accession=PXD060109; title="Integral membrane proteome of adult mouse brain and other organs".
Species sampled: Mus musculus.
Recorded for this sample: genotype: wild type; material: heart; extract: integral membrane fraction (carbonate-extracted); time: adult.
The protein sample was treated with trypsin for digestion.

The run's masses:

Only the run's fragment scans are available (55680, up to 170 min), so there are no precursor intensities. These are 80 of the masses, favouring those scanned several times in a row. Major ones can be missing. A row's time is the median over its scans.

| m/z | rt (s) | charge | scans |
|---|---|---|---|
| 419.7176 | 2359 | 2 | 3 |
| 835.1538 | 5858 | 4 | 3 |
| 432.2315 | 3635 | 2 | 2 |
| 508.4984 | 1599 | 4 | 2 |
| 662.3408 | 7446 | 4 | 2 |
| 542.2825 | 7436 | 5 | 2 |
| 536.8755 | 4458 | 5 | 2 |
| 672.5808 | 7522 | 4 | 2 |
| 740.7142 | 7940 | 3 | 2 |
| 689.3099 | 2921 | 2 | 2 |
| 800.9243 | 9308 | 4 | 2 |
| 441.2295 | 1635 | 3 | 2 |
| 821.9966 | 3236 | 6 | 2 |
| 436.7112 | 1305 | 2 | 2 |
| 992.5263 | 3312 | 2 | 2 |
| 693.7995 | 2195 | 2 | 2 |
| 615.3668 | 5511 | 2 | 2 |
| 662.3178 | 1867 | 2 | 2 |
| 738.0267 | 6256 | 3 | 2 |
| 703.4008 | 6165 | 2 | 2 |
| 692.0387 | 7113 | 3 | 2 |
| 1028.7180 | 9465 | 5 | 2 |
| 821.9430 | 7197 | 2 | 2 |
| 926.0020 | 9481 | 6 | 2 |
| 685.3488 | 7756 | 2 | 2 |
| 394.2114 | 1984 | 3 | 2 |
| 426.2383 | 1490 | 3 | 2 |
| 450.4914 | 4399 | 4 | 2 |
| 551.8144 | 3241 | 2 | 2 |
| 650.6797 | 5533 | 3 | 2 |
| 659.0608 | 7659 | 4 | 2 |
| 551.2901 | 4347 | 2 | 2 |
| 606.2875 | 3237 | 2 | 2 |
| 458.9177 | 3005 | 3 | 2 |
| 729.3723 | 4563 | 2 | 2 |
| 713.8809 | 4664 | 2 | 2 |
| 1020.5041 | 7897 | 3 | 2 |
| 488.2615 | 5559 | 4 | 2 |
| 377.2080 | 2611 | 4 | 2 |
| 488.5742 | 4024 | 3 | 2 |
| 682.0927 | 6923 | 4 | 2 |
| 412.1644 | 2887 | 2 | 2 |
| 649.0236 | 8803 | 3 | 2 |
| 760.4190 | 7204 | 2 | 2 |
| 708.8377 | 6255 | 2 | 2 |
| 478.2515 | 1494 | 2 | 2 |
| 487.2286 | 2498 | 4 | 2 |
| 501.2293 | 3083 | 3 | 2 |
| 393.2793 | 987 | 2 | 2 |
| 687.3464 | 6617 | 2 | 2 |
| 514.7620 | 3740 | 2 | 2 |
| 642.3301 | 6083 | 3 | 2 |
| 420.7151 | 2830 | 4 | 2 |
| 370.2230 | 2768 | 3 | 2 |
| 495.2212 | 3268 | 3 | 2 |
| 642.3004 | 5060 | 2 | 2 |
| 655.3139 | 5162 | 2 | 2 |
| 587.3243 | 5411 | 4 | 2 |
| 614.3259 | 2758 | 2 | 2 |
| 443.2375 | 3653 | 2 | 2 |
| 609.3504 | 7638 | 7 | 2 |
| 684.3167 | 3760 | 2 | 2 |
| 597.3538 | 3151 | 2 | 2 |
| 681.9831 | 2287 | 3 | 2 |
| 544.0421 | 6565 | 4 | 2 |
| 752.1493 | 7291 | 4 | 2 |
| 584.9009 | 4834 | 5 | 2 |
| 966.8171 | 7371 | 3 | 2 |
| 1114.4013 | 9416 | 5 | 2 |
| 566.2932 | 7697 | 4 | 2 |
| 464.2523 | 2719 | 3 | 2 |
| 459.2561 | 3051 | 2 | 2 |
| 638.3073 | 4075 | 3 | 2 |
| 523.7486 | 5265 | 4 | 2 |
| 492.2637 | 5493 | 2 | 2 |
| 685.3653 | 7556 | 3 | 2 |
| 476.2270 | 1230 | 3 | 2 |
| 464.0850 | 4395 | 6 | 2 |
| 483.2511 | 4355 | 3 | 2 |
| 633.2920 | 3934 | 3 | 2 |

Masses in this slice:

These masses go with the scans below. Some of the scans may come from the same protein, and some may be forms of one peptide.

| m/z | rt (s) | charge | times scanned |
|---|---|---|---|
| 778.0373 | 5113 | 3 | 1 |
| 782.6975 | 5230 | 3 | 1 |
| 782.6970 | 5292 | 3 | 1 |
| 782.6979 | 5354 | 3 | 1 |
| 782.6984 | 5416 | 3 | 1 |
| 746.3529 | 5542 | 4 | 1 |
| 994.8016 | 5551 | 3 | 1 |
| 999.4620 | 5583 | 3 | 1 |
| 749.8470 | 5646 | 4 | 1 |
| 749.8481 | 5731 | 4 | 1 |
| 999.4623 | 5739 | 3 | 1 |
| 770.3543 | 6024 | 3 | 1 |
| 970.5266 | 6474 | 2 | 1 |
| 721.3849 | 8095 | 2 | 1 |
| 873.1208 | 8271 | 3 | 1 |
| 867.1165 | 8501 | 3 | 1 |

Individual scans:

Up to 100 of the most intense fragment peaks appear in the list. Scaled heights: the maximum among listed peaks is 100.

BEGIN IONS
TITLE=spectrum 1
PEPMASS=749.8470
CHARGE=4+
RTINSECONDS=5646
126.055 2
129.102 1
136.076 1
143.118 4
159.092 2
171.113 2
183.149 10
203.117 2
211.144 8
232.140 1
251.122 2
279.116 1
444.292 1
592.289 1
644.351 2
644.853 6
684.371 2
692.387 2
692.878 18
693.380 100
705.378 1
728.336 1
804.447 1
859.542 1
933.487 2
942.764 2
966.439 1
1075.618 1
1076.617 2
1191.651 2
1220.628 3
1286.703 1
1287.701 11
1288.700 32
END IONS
Matched peaks: none made
Interpretation: no peptide assigned

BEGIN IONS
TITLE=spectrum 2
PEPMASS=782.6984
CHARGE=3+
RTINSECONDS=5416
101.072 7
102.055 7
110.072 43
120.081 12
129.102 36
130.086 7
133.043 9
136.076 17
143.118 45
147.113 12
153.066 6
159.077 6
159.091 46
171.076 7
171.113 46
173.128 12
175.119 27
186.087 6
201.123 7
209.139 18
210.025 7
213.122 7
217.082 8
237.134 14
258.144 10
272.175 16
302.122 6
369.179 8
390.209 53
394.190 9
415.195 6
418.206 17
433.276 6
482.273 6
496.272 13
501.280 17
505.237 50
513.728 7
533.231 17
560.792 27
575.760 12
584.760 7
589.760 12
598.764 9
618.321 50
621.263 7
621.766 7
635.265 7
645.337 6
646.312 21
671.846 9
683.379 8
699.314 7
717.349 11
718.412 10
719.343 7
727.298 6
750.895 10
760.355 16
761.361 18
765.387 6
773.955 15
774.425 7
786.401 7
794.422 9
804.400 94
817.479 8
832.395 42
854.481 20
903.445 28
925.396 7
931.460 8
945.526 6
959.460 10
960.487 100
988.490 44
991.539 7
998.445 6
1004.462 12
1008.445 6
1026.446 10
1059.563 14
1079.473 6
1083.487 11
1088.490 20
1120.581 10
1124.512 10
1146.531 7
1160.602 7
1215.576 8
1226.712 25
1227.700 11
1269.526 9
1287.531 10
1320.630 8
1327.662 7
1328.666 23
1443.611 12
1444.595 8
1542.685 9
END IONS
Matched peaks:
mz,ion
175.119,y1 +R
390.209,y4 +AGS
505.237,y5 +D
618.321,y6 +I
804.400,y7 +W
960.487,y9 +GV
1059.563,y10 +V
1160.602,y11 +T
1320.630,y12 +C[+57.0215]
1088.490,y20^2
171.113,b2 +VA
258.144,b3 +S
925.396,b9
1026.446,b10 +T
513.728,b10^2
1287.531,b12 +C[+57.0215]T
1443.611,b14 +VG
1542.685,b15 +V
394.190,y7-NH3^2
369.179,b4-H2O
1008.445,b10-H2O
1269.526,b12-H2O
635.265,b12-H2O^2
143.118,a2
159.077,int AS
173.128,int TV-CO
201.123,int TV
217.082,int SE
415.195,int WID
101.072,imm. Q
102.055,imm. E
110.072,imm. H
133.043,imm. C(cam)
159.091,imm. W
Interpretation: VASEQS[+27.9949]SHATC[+57.0215]TVGVWIDAGSR - about even; or VASEQSS[+27.9949]HATC[+57.0215]TVGVWIDAGSR - about even
Protein: Cytochrome b-c1 complex subunit 1, mitochondrial (Uqcrc1, Q9CZ13)

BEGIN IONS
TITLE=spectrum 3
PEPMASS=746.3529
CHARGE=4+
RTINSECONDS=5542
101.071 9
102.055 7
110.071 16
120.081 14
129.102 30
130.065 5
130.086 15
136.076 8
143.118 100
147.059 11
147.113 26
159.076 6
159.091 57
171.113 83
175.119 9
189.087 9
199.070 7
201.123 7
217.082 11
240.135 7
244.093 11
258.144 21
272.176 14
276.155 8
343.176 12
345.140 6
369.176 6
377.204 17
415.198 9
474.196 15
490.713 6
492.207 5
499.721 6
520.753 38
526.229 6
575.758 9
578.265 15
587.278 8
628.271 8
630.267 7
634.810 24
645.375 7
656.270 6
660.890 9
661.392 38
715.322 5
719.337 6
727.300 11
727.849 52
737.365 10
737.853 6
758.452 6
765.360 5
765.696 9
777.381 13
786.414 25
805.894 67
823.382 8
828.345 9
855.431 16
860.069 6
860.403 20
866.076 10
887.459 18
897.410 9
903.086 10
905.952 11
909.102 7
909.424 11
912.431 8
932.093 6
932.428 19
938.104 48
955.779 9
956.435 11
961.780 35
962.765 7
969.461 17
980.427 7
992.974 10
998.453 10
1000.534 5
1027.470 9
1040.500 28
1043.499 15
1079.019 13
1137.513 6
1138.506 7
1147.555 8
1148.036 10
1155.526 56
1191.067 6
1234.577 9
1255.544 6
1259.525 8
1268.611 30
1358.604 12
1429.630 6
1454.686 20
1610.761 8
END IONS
Matched peaks:
mz,ion
147.113,y1 +K
276.155,y2 +E
377.204,y3 +T
912.431,y7
969.461,y8 +G
1040.500,y9 +A
520.753,y9^2
1155.526,y10 +D
578.265,y10^2
1268.611,y11 +I
634.810,y11^2
1454.686,y12 +W
727.849,y12^2
777.381,y13^2 +V
1610.761,y14 +G
805.894,y14^2
855.431,y15^2 +V
905.952,y16^2 +T
992.974,y17^2 +C[+71.0371]
1043.499,y18^2 +T
1079.019,y19^2 +A
1147.555,y20^2 +H
765.360,y20^3
1191.067,y21^2 +S
1234.577,y22^2 +S
823.382,y22^3
866.076,y23^3 +Q
938.104,y25^3 +SE
961.780,y26^3 +A
171.113,b2 +VA
258.144,b3 +S
897.410,b9
998.453,b10 +T
1429.630,b14
715.322,b14^2
903.086,b25^3
129.102,y1-H2O
130.086,y1-NH3
1137.513,y10-H2O
1138.506,y10-NH3
719.337,y12-NH3^2
240.135,b3-H2O
369.176,b4-H2O
1255.544,b12-H2O
628.271,b12-H2O^2
1027.470,b20-NH3^2
143.118,a2
159.076,int AS
189.087,int SE-CO
199.070,int SE-H2O
201.123,int TV
217.082,int SE
244.093,int DAG
343.176,int GVW
345.140,int SEQ
415.198,int WID
101.071,imm. Q
102.055,imm. E
110.071,imm. H
136.076,imm. Y
159.091,imm. W
765.696,y20^3 iso1
Interpretation: VASEQSSHATC[+71.0371]TVGVWIDAGSRYETEK - highly likely
Protein: Cytochrome b-c1 complex subunit 1, mitochondrial (Uqcrc1, Q9CZ13)

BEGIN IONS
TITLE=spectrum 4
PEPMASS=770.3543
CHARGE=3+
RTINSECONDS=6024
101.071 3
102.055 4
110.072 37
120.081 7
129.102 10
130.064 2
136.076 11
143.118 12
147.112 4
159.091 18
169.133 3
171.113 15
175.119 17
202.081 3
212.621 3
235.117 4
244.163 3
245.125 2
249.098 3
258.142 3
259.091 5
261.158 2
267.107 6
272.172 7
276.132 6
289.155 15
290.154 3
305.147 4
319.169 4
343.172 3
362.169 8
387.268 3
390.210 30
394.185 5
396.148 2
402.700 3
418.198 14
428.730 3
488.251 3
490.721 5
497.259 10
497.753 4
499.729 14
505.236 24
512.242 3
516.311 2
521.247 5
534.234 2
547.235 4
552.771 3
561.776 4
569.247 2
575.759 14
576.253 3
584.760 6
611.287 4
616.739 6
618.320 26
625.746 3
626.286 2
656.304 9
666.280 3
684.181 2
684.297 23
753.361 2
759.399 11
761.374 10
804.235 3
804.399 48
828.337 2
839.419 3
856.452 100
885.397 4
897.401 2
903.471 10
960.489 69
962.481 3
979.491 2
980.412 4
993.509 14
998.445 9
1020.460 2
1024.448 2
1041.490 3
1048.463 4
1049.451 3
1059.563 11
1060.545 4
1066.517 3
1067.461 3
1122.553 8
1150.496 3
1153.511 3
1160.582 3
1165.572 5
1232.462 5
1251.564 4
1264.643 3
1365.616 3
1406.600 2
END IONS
Relative to scan 3, this peptide measures about 673.34 Da lighter. Shared peaks include that scan's b2, b3, b9 and b10. Moved by the same mass, divided by the ion's charge: scan 3's y17^2 to 656.304 (y12^2 here).
Matched peaks:
mz,ion
175.119,y1 +R
319.169,y3 +GS
390.210,y4 +A
505.236,y5 +D
618.320,y6 +I
804.399,y7 +W
402.700,y7^2
903.471,y8 +V
960.489,y9 +G
1059.563,y10 +V
656.304,y12^2 +C[+47.9847]T
171.113,b2 +VA
258.142,b3 +S
897.401,b9
998.445,b10 +T
499.729,b10^2
625.746,b12^2 +C[+47.9847]T
1406.600,b14 +VG
1024.448,b20^2
245.125,y2-NH3
394.185,y7-NH3^2
490.721,b10-H2O^2
1232.462,b12-H2O
616.739,b12-H2O^2
666.280,b13-H2O^2
143.118,a2
101.071,imm. Q
102.055,imm. E
110.072,imm. H
159.091,imm. W
Interpretation: VASEQSSHATC[+47.9847]TVGVWIDAGSR - highly likely
Protein: Cytochrome b-c1 complex subunit 1, mitochondrial (Uqcrc1, Q9CZ13)

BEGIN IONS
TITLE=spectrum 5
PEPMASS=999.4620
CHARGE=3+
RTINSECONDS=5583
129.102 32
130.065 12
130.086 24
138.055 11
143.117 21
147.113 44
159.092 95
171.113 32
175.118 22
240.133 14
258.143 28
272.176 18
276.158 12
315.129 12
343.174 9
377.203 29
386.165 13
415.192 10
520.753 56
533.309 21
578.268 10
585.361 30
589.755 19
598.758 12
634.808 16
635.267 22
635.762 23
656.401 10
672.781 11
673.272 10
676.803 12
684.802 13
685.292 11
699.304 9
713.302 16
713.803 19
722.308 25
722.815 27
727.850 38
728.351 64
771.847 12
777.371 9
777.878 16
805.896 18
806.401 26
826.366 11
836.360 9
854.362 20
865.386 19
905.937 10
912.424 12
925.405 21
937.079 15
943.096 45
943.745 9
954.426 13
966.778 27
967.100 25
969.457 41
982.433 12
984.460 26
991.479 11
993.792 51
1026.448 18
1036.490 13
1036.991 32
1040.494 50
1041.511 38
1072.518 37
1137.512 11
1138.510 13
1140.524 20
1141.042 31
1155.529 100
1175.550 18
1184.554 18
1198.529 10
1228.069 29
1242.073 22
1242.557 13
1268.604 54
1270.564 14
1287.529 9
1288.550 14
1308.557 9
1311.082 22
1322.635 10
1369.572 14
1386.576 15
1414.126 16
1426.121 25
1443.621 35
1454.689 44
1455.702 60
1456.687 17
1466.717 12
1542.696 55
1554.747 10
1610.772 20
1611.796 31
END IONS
Matched peaks:
mz,ion
147.113,y1 +K
276.158,y2 +E
377.203,y3 +T
912.424,y7
969.457,y8 +G
1040.494,y9 +A
520.753,y9^2
1155.529,y10 +D
578.268,y10^2
1268.604,y11 +I
634.808,y11^2
1454.689,y12 +W
727.850,y12^2
777.371,y13^2 +V
1610.772,y14 +G
805.896,y14^2
905.937,y16^2 +TV
1036.490,y18^2 +TC[+57.0215]
1140.524,y20^2 +HA
171.113,b2 +VA
258.143,b3 +S
854.362,b8
925.405,b9 +A
1026.448,b10 +T
1287.529,b12 +C[+57.0215]T
1386.576,b13 +V
1443.621,b14 +G
722.308,b14^2
1542.696,b15 +V
771.847,b15^2
129.102,y1-H2O
130.086,y1-NH3
1137.512,y10-H2O
1138.510,y10-NH3
1175.550,y21-NH3^2
240.133,b3-H2O
699.304,b7-H2O
836.360,b8-H2O
635.267,b12-H2O^2
635.762,b12-NH3^2
1369.572,b13-NH3
684.802,b13-H2O^2
685.292,b13-NH3^2
713.302,b14-H2O^2
713.803,b14-NH3^2
143.117,a2
826.366,a8
993.792,p-NH3^3
343.174,int GVW
159.092,imm. W
722.815,b14^2 iso1
728.351,y12^2 iso1
777.878,y13^2 iso1
806.401,y14^2 iso1
1036.991,y18^2 iso1
1455.702,y12 iso1
Interpretation: VASEQS[+27.9949]SHATC[+57.0215]TVGVWIDAGSRYETEK - about even; or VASEQSS[+27.9949]HATC[+57.0215]TVGVWIDAGSRYETEK - about even; or VAS[+27.9949]EQSSHATC[+57.0215]TVGVWIDAGSRYETEK - less likely
Protein: Cytochrome b-c1 complex subunit 1, mitochondrial (Uqcrc1, Q9CZ13)

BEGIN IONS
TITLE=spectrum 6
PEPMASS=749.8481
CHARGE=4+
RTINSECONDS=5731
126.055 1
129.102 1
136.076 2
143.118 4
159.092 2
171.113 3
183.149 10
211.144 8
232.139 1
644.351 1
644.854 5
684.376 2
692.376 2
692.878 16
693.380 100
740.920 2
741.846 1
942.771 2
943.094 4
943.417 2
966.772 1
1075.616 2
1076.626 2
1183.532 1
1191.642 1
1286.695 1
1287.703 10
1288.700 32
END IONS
Matched peaks:
mz,ion
1183.532,y10
741.846,y12^2 +WI
942.771,y25^3
171.113,b2 +VA
129.102,y1-H2O
143.118,a2
136.076,imm. Y
159.092,imm. W
Interpretation: VASEQSSHATC[+57.0215]TVGVWIDAGS[+27.9949]RYETEK - less likely; or VASEQSSHATC[+57.0215]TVGVWIDAGSRYET[+27.9949]EK - less likely
Protein: Cytochrome b-c1 complex subunit 1, mitochondrial (Uqcrc1, Q9CZ13), if the peptide is right

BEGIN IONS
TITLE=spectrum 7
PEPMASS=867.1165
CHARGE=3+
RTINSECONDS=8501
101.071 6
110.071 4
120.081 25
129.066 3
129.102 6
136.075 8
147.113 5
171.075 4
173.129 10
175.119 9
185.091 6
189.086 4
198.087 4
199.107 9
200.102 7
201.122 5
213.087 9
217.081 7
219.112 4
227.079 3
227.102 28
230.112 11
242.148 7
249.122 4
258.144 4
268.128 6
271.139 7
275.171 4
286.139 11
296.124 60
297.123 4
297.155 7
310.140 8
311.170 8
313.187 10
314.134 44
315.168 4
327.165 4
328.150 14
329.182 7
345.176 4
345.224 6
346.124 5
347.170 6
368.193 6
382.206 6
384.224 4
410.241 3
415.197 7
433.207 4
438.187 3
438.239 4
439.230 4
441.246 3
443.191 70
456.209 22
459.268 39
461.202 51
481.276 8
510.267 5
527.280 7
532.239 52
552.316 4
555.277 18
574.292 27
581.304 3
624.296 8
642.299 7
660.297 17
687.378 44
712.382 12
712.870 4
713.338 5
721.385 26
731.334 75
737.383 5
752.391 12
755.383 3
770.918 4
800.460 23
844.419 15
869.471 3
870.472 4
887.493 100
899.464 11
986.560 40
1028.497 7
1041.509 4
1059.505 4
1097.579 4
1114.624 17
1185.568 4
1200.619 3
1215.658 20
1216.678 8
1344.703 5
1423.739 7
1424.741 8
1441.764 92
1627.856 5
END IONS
Matched peaks: none made
Interpretation: unassigned

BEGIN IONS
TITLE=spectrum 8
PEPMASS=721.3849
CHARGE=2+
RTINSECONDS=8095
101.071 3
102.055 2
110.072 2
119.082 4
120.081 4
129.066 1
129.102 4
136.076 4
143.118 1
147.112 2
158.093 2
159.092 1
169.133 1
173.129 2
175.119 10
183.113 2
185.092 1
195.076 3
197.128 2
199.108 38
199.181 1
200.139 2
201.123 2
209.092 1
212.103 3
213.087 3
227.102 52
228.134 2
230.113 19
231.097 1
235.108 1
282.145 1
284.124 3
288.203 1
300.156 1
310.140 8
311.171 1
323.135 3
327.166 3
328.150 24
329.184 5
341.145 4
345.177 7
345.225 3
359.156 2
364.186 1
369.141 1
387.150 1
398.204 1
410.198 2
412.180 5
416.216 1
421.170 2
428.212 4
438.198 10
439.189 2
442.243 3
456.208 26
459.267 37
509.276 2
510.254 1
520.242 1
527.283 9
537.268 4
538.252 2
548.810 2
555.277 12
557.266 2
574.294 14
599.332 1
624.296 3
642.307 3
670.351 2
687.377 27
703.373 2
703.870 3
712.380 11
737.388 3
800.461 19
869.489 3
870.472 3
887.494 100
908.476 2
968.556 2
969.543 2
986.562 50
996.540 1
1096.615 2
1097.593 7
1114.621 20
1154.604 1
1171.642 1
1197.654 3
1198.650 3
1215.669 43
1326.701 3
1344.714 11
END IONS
Matched peaks:
mz,ion
175.119,y1 +R
288.203,y2 +L
345.225,y3 +G
459.267,y4 +N
574.294,y5 +D
687.377,y6 +L
800.461,y7 +I
887.494,y8 +S
986.562,y9 +V
1114.621,y10 +Q
1215.669,y11 +T
1344.714,y12 +E
227.102,b2 +PE
328.150,b3 +T
456.208,b4 +Q
555.277,b5 +V
642.307,b6 +S
158.093,y1-NH3
442.243,y4-NH3
557.266,y5-NH3
670.351,y6-NH3
869.489,y8-H2O
870.472,y8-NH3
968.556,y9-H2O
969.543,y9-NH3
1096.615,y10-H2O
1097.593,y10-NH3
548.810,y10-H2O^2
1197.654,y11-H2O
1198.650,y11-NH3
599.332,y11-H2O^2
1326.701,y12-H2O
209.092,b2-H2O
310.140,b3-H2O
438.198,b4-H2O
537.268,b5-H2O
538.252,b5-NH3
624.296,b6-H2O
737.388,b7-H2O
199.108,a2
300.156,a3
428.212,a4
527.283,a5
712.380,p-H2O^2
173.129,int SI-CO
183.113,int SI-H2O
200.139,int QV-CO
201.123,int SI
212.103,int TQ-H2O
213.087,int ET-H2O
228.134,int QV
230.113,int TQ
231.097,int ET
311.171,int TQV-H2O
329.184,int TQV
341.145,int ETQ-H2O
359.156,int ETQ
416.216,int TQVS
101.071,imm. Q
102.055,imm. E
Interpretation: PETQVSILDNGLR - almost certain
Protein: Cytochrome b-c1 complex subunit 1, mitochondrial (Uqcrc1, Q9CZ13)

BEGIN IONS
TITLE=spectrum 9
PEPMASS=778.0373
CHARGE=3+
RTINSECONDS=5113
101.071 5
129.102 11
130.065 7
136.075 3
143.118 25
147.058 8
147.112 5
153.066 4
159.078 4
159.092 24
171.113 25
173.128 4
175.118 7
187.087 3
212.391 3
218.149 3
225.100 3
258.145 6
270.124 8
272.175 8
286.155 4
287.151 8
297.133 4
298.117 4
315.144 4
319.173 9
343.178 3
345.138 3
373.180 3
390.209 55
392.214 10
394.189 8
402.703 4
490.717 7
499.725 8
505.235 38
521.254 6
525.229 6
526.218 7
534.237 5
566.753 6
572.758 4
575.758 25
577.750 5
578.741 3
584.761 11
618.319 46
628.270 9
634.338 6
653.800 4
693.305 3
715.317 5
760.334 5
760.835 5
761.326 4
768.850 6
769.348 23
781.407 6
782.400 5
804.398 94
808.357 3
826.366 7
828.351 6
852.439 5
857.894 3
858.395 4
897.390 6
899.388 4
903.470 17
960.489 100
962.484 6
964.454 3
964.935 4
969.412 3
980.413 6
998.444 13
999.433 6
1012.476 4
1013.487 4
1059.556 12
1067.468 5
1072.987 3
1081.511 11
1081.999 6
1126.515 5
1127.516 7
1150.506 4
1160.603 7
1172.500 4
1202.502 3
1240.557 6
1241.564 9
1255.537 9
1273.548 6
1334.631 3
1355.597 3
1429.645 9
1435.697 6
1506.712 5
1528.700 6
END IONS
Compared with scan 3, the neutral mass is about 650.29 Da lighter. Recurring here: that scan's b2, b3, b10, b14 and b14^2. Shifted by that mass: that scan's y8 to 319.173 (y3 here), y9 to 390.209 (y4 here), y10 to 505.235 (y5 here), y11 to 618.319 (y6 here), y12 to 804.398 (y7 here).
Matched peaks:
mz,ion
175.118,y1 +R
319.173,y3 +GS
390.209,y4 +A
505.235,y5 +D
618.319,y6 +I
804.398,y7 +W
402.703,y7^2
903.470,y8 +V
960.489,y9 +G
1059.556,y10 +V
1160.603,y11 +T
1435.697,y13 +TC[+71.0371]
171.113,b2 +VA
258.145,b3 +S
826.366,b8
998.444,b10 +AT
499.725,b10^2
1172.500,b11 +C[+71.0371]
1273.548,b12 +T
1429.645,b14 +VG
715.317,b14^2
1528.700,b15 +V
857.894,b16^2 +W
373.180,y4-NH3
394.189,y7-NH3^2
964.454,y18-H2O^2
1072.987,y20-NH3^2
808.357,b8-H2O
577.750,b11-H2O^2
1255.537,b12-H2O
628.270,b12-H2O^2
1355.597,b13-NH3
143.118,a2
159.078,int AS
286.155,int VW
343.178,int GVW
345.138,int SEQ
101.071,imm. Q
159.092,imm. W
858.395,b16^2 iso1
Interpretation: VASEQSSHATC[+71.0371]TVGVWIDAGSR - highly likely
Protein: Cytochrome b-c1 complex subunit 1, mitochondrial (Uqcrc1, Q9CZ13)

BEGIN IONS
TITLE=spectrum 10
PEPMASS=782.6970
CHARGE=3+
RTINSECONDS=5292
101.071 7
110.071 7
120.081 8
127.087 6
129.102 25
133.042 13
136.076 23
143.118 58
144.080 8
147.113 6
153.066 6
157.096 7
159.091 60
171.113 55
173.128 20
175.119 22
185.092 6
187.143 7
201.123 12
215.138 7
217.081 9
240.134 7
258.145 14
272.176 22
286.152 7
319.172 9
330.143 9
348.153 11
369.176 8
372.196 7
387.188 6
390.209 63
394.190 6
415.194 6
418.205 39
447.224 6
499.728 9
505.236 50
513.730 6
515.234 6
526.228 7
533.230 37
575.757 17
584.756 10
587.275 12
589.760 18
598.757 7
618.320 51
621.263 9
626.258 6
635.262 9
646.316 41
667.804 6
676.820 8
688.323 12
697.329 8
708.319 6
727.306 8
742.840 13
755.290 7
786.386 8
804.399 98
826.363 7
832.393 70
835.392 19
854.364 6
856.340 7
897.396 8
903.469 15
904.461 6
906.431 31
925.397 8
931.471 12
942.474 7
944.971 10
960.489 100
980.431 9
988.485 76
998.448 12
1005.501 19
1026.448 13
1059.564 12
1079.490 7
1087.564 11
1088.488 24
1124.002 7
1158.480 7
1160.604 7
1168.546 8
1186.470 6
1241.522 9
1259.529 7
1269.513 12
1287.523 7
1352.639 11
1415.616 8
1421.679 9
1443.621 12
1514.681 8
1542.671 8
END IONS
Matched peaks:
mz,ion
175.119,y1 +R
319.172,y3 +GS
390.209,y4 +A
505.236,y5 +D
618.320,y6 +I
804.399,y7 +W
903.469,y8 +V
960.489,y9 +G
1059.564,y10 +V
1160.604,y11 +T
1421.679,y13 +TC[+57.0215]
1088.488,y20^2
1124.002,y21^2 +A
171.113,b2 +VA
258.145,b3 +S
387.188,b4 +E
854.364,b8
925.397,b9 +A
1026.448,b10 +T
513.730,b10^2
1186.470,b11 +C[+57.0215]
1287.523,b12 +T
1443.621,b14 +VG
1542.671,b15 +V
372.196,y4-H2O
786.386,y7-H2O
394.190,y7-NH3^2
942.474,y9-H2O
1079.490,y20-H2O^2
240.134,b3-H2O
369.176,b4-H2O
1269.513,b12-H2O
635.262,b12-H2O^2
143.118,a2
826.363,a8
998.448,a10
1158.480,a11
1259.529,a12
1415.616,a14
1514.681,a15
129.102,int VG-CO
157.096,int VG
173.128,int TV-CO
201.123,int TV
217.081,int SE
415.194,int WID
101.071,imm. Q
110.071,imm. H
133.042,imm. C(cam)
159.091,imm. W
Interpretation: VASEQS[+27.9949]SHATC[+57.0215]TVGVWIDAGSR - about even; or VASEQSS[+27.9949]HATC[+57.0215]TVGVWIDAGSR - about even
Protein: Cytochrome b-c1 complex subunit 1, mitochondrial (Uqcrc1, Q9CZ13)

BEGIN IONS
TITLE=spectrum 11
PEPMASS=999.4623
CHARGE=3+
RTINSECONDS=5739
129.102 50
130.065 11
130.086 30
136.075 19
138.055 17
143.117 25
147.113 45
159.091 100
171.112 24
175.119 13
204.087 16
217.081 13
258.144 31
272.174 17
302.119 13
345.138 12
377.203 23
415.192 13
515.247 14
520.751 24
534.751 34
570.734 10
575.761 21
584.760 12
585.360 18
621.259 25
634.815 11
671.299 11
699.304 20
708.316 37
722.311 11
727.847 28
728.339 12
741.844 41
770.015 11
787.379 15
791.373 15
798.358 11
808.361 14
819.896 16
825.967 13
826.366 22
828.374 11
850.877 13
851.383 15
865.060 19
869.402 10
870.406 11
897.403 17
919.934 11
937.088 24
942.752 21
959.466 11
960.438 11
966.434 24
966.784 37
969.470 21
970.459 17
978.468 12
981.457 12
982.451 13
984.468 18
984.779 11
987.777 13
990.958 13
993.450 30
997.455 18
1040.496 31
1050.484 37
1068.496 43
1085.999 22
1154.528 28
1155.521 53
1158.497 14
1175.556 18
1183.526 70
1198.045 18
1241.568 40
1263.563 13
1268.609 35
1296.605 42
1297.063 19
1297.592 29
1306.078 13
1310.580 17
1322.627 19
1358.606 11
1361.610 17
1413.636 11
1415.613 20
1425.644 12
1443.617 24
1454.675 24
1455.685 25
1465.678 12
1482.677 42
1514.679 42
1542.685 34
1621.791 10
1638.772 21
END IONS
Against scan 3, the neutral mass is about 13.98 Da heavier. Shared peaks include scan 3's b2, b3, b9, y1 and y3. Moved by the same mass, divided by the ion's charge: that scan's y18^2 to 1050.484, y19^2 to 1085.999, y20^2 to 1154.528, y21^2 to 1198.045, y22^2 to 1241.568.
Matched peaks:
mz,ion
147.113,y1 +K
377.203,y3 +TE
997.455,y8
1068.496,y9 +A
534.751,y9^2
1183.526,y10 +D
1296.605,y11 +I
1482.677,y12 +W
741.844,y12^2
791.373,y13^2 +V
1638.772,y14 +G
819.896,y14^2
919.934,y16^2 +TV
1050.484,y18^2 +TC[+57.0215]
1085.999,y19^2 +A
1154.528,y20^2 +H
1198.045,y21^2 +S
1241.568,y22^2 +S
1413.636,y25^2 +SEQ
942.752,y25^3
966.434,y26^3 +A
171.112,b2 +VA
258.144,b3 +S
515.247,b5 +EQ
826.366,b8 +SSH
897.403,b9 +A
1158.497,b11 +TC[+57.0215]
1358.606,b13 +TV
1415.613,b14 +G
708.316,b14^2
1514.679,b15 +V
850.877,b16^2 +W
1310.580,b24^2
1425.644,b26^2 +TE
129.102,y1-H2O
130.086,y1-NH3
1465.678,y12-NH3
990.958,y17-H2O^2
1297.063,y23-NH3^2
1361.610,y24-NH3^2
671.299,b7-H2O
808.361,b8-H2O
570.734,b11-H2O^2
621.259,b12-H2O^2
699.304,b14-H2O^2
1155.521,b22-H2O^2
143.117,a2
993.450,p-H2O^3
217.081,int SE
345.138,int SEQ
136.075,imm. Y
159.091,imm. W
851.383,b16^2 iso1
Interpretation: VASEQSSHATC[+57.0215]TVGVWIDAGS[+27.9949]RYETEK - more likely than not
Protein: Cytochrome b-c1 complex subunit 1, mitochondrial (Uqcrc1, Q9CZ13), if the peptide is right

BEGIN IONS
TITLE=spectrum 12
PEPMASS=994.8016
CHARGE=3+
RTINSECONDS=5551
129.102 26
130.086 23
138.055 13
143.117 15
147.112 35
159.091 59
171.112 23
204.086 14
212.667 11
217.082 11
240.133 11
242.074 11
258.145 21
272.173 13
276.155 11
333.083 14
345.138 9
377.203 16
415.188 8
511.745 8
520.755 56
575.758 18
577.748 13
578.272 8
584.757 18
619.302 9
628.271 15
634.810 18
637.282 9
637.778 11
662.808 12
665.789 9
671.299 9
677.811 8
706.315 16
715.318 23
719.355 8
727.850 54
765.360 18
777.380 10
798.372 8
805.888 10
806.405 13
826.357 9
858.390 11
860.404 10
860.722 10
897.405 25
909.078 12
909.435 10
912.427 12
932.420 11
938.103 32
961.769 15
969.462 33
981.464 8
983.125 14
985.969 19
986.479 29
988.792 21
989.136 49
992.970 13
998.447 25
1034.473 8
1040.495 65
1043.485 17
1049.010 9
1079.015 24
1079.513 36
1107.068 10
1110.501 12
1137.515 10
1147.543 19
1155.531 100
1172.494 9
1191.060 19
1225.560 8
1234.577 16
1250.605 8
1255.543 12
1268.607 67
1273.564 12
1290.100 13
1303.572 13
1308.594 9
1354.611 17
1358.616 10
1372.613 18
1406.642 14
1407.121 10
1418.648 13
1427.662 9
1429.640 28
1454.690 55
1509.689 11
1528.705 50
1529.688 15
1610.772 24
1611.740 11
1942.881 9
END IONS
The same neutral mass as scan 3, in a different charge state and at about the same time. The peaks in common include that scan's y14^2, y17^2, y18^2, y19^2, y20^2, y21^2, y22^2 and y25^3.
Matched peaks:
mz,ion
147.112,y1 +K
276.155,y2 +E
377.203,y3 +T
912.427,y7
969.462,y8 +G
1040.495,y9 +A
520.755,y9^2
1155.531,y10 +D
578.272,y10^2
1268.607,y11 +I
634.810,y11^2
1454.690,y12 +W
727.850,y12^2
777.380,y13^2 +V
1610.772,y14 +G
805.888,y14^2
992.970,y17^2 +C[+71.0371]TV
1043.485,y18^2 +T
1079.015,y19^2 +A
1147.543,y20^2 +H
1191.060,y21^2 +S
1234.577,y22^2 +S
1406.642,y25^2 +SEQ
938.103,y25^3
171.112,b2 +VA
258.145,b3 +S
826.357,b8
897.405,b9 +A
998.447,b10 +T
1172.494,b11 +C[+71.0371]
1273.564,b12 +T
637.282,b12^2
1372.613,b13 +V
1429.640,b14 +G
715.318,b14^2
1528.705,b15 +V
1942.881,b18 +WID
1079.513,b21^2 +AGS
1418.648,b26^2
129.102,y1-H2O
130.086,y1-NH3
511.745,y9-H2O^2
1137.515,y10-H2O
1250.605,y11-H2O
1034.473,y18-H2O^2
1225.560,y22-H2O^2
1290.100,y23-NH3^2
240.133,b3-H2O
671.299,b7-H2O
577.748,b11-H2O^2
1255.543,b12-H2O
628.271,b12-H2O^2
1354.611,b13-H2O
677.811,b13-H2O^2
706.315,b14-H2O^2
143.117,a2
798.372,a8
988.792,p-H2O^3
989.136,p-NH3^3
217.082,int SE
345.138,int SEQ
159.091,imm. W
637.778,b12^2 iso1
Interpretation: VASEQSSHATC[+71.0371]TVGVWIDAGSRYETEK - highly likely
Protein: Cytochrome b-c1 complex subunit 1, mitochondrial (Uqcrc1, Q9CZ13)

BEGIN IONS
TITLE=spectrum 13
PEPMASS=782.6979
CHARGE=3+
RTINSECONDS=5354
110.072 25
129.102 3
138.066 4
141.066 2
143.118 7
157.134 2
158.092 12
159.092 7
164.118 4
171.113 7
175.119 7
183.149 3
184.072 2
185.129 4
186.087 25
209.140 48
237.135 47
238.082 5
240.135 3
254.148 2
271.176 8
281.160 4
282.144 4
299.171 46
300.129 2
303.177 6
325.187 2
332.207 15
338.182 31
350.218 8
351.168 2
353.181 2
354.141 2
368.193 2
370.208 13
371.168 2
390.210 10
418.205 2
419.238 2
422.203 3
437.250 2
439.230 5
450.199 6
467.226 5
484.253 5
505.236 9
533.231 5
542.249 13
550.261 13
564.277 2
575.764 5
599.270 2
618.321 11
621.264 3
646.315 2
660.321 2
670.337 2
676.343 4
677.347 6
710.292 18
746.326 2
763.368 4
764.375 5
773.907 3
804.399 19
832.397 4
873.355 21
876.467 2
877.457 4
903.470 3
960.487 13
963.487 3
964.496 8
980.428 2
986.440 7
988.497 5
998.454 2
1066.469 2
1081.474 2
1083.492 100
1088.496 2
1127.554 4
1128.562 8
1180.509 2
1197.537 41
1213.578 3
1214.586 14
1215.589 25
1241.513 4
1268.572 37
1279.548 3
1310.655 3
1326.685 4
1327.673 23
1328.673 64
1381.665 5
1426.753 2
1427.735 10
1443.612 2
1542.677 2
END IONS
Matched peaks:
mz,ion
175.119,y1 +R
390.210,y4 +AGS
505.236,y5 +D
618.321,y6 +I
804.399,y7 +W
903.470,y8 +V
960.487,y9 +G
1088.496,y20^2
171.113,b2 +VA
998.454,b10
1443.612,b14
1542.677,b15 +V
158.092,y1-NH3
240.135,b3-H2O
143.118,a2
110.072,imm. H
159.092,imm. W
Interpretation: VASEQSSHATC[+57.0215]T[+27.9949]VGVWIDAGSR - less likely
Protein: Cytochrome b-c1 complex subunit 1, mitochondrial (Uqcrc1, Q9CZ13), if the peptide is right

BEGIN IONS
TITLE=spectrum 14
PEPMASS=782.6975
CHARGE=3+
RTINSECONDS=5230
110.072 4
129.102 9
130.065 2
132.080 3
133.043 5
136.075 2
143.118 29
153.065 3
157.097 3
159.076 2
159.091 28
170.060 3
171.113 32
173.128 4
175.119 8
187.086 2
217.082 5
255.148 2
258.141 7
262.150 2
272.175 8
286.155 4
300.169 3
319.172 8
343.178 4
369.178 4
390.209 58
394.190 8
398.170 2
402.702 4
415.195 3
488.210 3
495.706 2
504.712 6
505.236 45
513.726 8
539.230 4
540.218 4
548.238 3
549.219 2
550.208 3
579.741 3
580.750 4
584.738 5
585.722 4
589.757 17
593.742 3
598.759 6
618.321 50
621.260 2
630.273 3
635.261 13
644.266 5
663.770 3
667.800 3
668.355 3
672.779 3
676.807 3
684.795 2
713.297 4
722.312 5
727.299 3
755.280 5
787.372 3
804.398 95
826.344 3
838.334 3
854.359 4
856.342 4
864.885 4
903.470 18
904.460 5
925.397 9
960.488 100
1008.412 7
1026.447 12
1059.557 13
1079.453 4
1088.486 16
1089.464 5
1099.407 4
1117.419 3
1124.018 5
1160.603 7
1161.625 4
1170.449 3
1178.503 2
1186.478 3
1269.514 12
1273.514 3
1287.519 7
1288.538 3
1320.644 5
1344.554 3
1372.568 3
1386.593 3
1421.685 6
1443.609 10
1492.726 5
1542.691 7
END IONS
Relative to scan 9, the neutral mass is about 13.98 Da heavier. Recurring here: scan 9's y5, y6, y7, y7^2, y8, y9, y10 and y11. Shifted by that mass, divided by the ion's charge: that scan's b11 to 1186.478, b12 to 1287.519, b14 to 1443.609, b14^2 to 722.312, b15 to 1542.691.
Matched peaks:
mz,ion
175.119,y1 +R
262.150,y2 +S
319.172,y3 +G
390.209,y4 +A
505.236,y5 +D
618.321,y6 +I
804.398,y7 +W
402.702,y7^2
903.470,y8 +V
960.488,y9 +G
1059.557,y10 +V
1160.603,y11 +T
1320.644,y12 +C[+57.0215]
1421.685,y13 +T
1492.726,y14 +A
1088.486,y20^2
1124.018,y21^2 +A
171.113,b2 +VA
258.141,b3 +S
630.273,b6 +EQS[+27.9949]
854.359,b8 +SH
925.397,b9 +A
1026.447,b10 +T
513.726,b10^2
1186.478,b11 +C[+57.0215]
593.742,b11^2
1287.519,b12 +T
644.266,b12^2
1386.593,b13 +V
1443.609,b14 +G
722.312,b14^2
1542.691,b15 +V
864.885,b16^2 +W
488.210,y5-NH3
787.372,y7-NH3
394.190,y7-NH3^2
369.178,b4-H2O
584.738,b11-H2O^2
1269.514,b12-H2O
635.261,b12-H2O^2
684.795,b13-H2O^2
143.118,a2
129.102,int VG-CO
157.097,int VG
159.076,int AS
217.082,int SE
272.175,int WI-CO
286.155,int VW
300.169,int WI
343.178,int GVW
415.195,int WID
110.072,imm. H
133.043,imm. C(cam)
159.091,imm. W
Interpretation: VASEQS[+27.9949]SHATC[+57.0215]TVGVWIDAGSR - more likely than not; or VASEQSS[+27.9949]HATC[+57.0215]TVGVWIDAGSR - less likely
Protein: Cytochrome b-c1 complex subunit 1, mitochondrial (Uqcrc1, Q9CZ13)

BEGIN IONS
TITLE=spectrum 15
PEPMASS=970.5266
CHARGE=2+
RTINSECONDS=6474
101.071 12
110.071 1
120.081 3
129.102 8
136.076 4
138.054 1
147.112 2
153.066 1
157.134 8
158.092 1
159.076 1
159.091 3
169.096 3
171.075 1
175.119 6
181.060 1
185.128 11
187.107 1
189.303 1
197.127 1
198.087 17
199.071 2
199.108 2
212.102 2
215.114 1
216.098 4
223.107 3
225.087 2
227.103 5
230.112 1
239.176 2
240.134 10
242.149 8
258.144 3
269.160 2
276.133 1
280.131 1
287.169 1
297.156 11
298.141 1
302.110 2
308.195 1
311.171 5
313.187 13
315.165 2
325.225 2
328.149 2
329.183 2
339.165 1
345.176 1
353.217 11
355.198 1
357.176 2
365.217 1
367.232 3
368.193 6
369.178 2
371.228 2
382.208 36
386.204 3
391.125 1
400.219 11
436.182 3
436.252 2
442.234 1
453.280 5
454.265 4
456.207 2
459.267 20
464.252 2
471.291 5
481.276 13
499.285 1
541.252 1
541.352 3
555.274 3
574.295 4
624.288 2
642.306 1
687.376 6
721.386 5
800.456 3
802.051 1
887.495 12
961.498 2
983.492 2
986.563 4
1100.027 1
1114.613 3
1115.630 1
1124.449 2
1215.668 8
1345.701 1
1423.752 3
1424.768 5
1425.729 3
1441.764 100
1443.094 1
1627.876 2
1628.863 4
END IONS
Against scan 8, this peptide measures about 498.28 Da heavier. Recurring here: scan 8's y4, y5, y6, y7, y8, y9, y10 and y11.
Matched peaks:
mz,ion
175.119,y1 +R
459.267,y4 +NGL
574.295,y5 +D
687.376,y6 +L
800.456,y7 +I
887.495,y8 +S
986.563,y9 +V
1114.613,y10 +Q
1215.668,y11 +T
1441.764,y13 +PE
721.386,y13^2
1627.876,y15 +SV
185.128,b2 +AL
313.187,b3 +Q
400.219,b4 +S
499.285,b5 +V
158.092,y1-NH3
1423.752,y13-H2O
382.208,b4-H2O
481.276,b5-H2O
157.134,a2
471.291,a5
169.096,int SV-H2O
187.107,int SV
197.127,int VP
198.087,int QS-H2O
199.108,int PE-CO
212.102,int TQ-H2O
216.098,int QS
227.103,int PE
230.112,int TQ
242.149,int LQ
297.156,int QSV-H2O
311.171,int LQS-H2O
315.165,int QSV
328.149,int PET
329.183,int LQS
456.207,int PETQ
555.274,int PETQV
642.306,int PETQVS
101.071,imm. Q
Interpretation: ALQSVPETQVSILDNGLR - almost certain
Protein: Cytochrome b-c1 complex subunit 1, mitochondrial (Uqcrc1, Q9CZ13)

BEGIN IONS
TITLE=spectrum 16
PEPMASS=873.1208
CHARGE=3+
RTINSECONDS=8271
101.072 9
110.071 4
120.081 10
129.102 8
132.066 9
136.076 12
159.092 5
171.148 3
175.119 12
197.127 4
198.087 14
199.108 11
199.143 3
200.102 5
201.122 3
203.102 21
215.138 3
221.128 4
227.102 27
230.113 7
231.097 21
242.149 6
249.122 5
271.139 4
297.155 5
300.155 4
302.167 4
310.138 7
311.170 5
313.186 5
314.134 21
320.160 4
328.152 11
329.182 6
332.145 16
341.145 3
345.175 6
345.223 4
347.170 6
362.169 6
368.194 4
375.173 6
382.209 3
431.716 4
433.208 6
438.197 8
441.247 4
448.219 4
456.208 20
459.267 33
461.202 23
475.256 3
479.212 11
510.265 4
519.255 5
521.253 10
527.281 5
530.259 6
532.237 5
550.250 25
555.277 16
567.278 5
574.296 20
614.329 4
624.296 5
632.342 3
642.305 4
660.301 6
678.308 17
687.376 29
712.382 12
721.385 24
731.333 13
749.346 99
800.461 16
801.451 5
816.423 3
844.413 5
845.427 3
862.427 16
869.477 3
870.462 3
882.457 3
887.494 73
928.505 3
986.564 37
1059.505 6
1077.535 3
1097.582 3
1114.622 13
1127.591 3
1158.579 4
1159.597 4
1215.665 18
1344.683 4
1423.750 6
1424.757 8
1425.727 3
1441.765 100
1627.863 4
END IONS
Matched peaks: none made
Interpretation: unknown

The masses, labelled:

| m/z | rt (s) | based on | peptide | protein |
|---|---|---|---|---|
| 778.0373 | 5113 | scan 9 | VASEQSSHATC[+71.0371]TVGVWIDAGSR | Uqcrc1 |
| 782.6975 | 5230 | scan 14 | VASEQS[+27.9949]SHATC[+57.0215]TVGVWIDAGSR (site uncertain) | Uqcrc1 |
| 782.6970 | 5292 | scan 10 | VASEQS[+27.9949]SHATC[+57.0215]TVGVWIDAGSR (site uncertain) | Uqcrc1 |
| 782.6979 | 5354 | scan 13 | VASEQSSHATC[+57.0215]T[+27.9949]VGVWIDAGSR (only a guess) | Uqcrc1, if the peptide is right |
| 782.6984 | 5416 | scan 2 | VASEQS[+27.9949]SHATC[+57.0215]TVGVWIDAGSR (site uncertain) | Uqcrc1 |
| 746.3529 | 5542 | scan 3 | VASEQSSHATC[+71.0371]TVGVWIDAGSRYETEK | Uqcrc1 |
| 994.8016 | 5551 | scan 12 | VASEQSSHATC[+71.0371]TVGVWIDAGSRYETEK | Uqcrc1 |
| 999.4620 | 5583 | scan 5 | VASEQS[+27.9949]SHATC[+57.0215]TVGVWIDAGSRYETEK (site uncertain) | Uqcrc1 |
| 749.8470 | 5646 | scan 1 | unlabelled | - |
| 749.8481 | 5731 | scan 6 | VASEQSSHATC[+57.0215]TVGVWIDAGS[+27.9949]RYETEK (only a guess) | Uqcrc1, if the peptide is right |
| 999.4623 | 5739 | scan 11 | VASEQSSHATC[+57.0215]TVGVWIDAGS[+27.9949]RYETEK (uncertain) | Uqcrc1, if the peptide is right |
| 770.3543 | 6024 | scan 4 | VASEQSSHATC[+47.9847]TVGVWIDAGSR | Uqcrc1 |
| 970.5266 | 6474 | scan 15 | ALQSVPETQVSILDNGLR | Uqcrc1 |
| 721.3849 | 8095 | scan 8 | PETQVSILDNGLR | Uqcrc1 |
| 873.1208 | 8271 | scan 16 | unlabelled | - |
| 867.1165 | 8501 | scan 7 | unlabelled | - |

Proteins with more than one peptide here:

- Scans 2, 3, 4, 5, 8, 9, 10, 12, 14 and 15: 4 peptides of Cytochrome b-c1 complex subunit 1, mitochondrial (Uqcrc1, Q9CZ13). These scans cover residues 41-85 of its 480 residues. Scans 6, 11 and 13 may belong here too.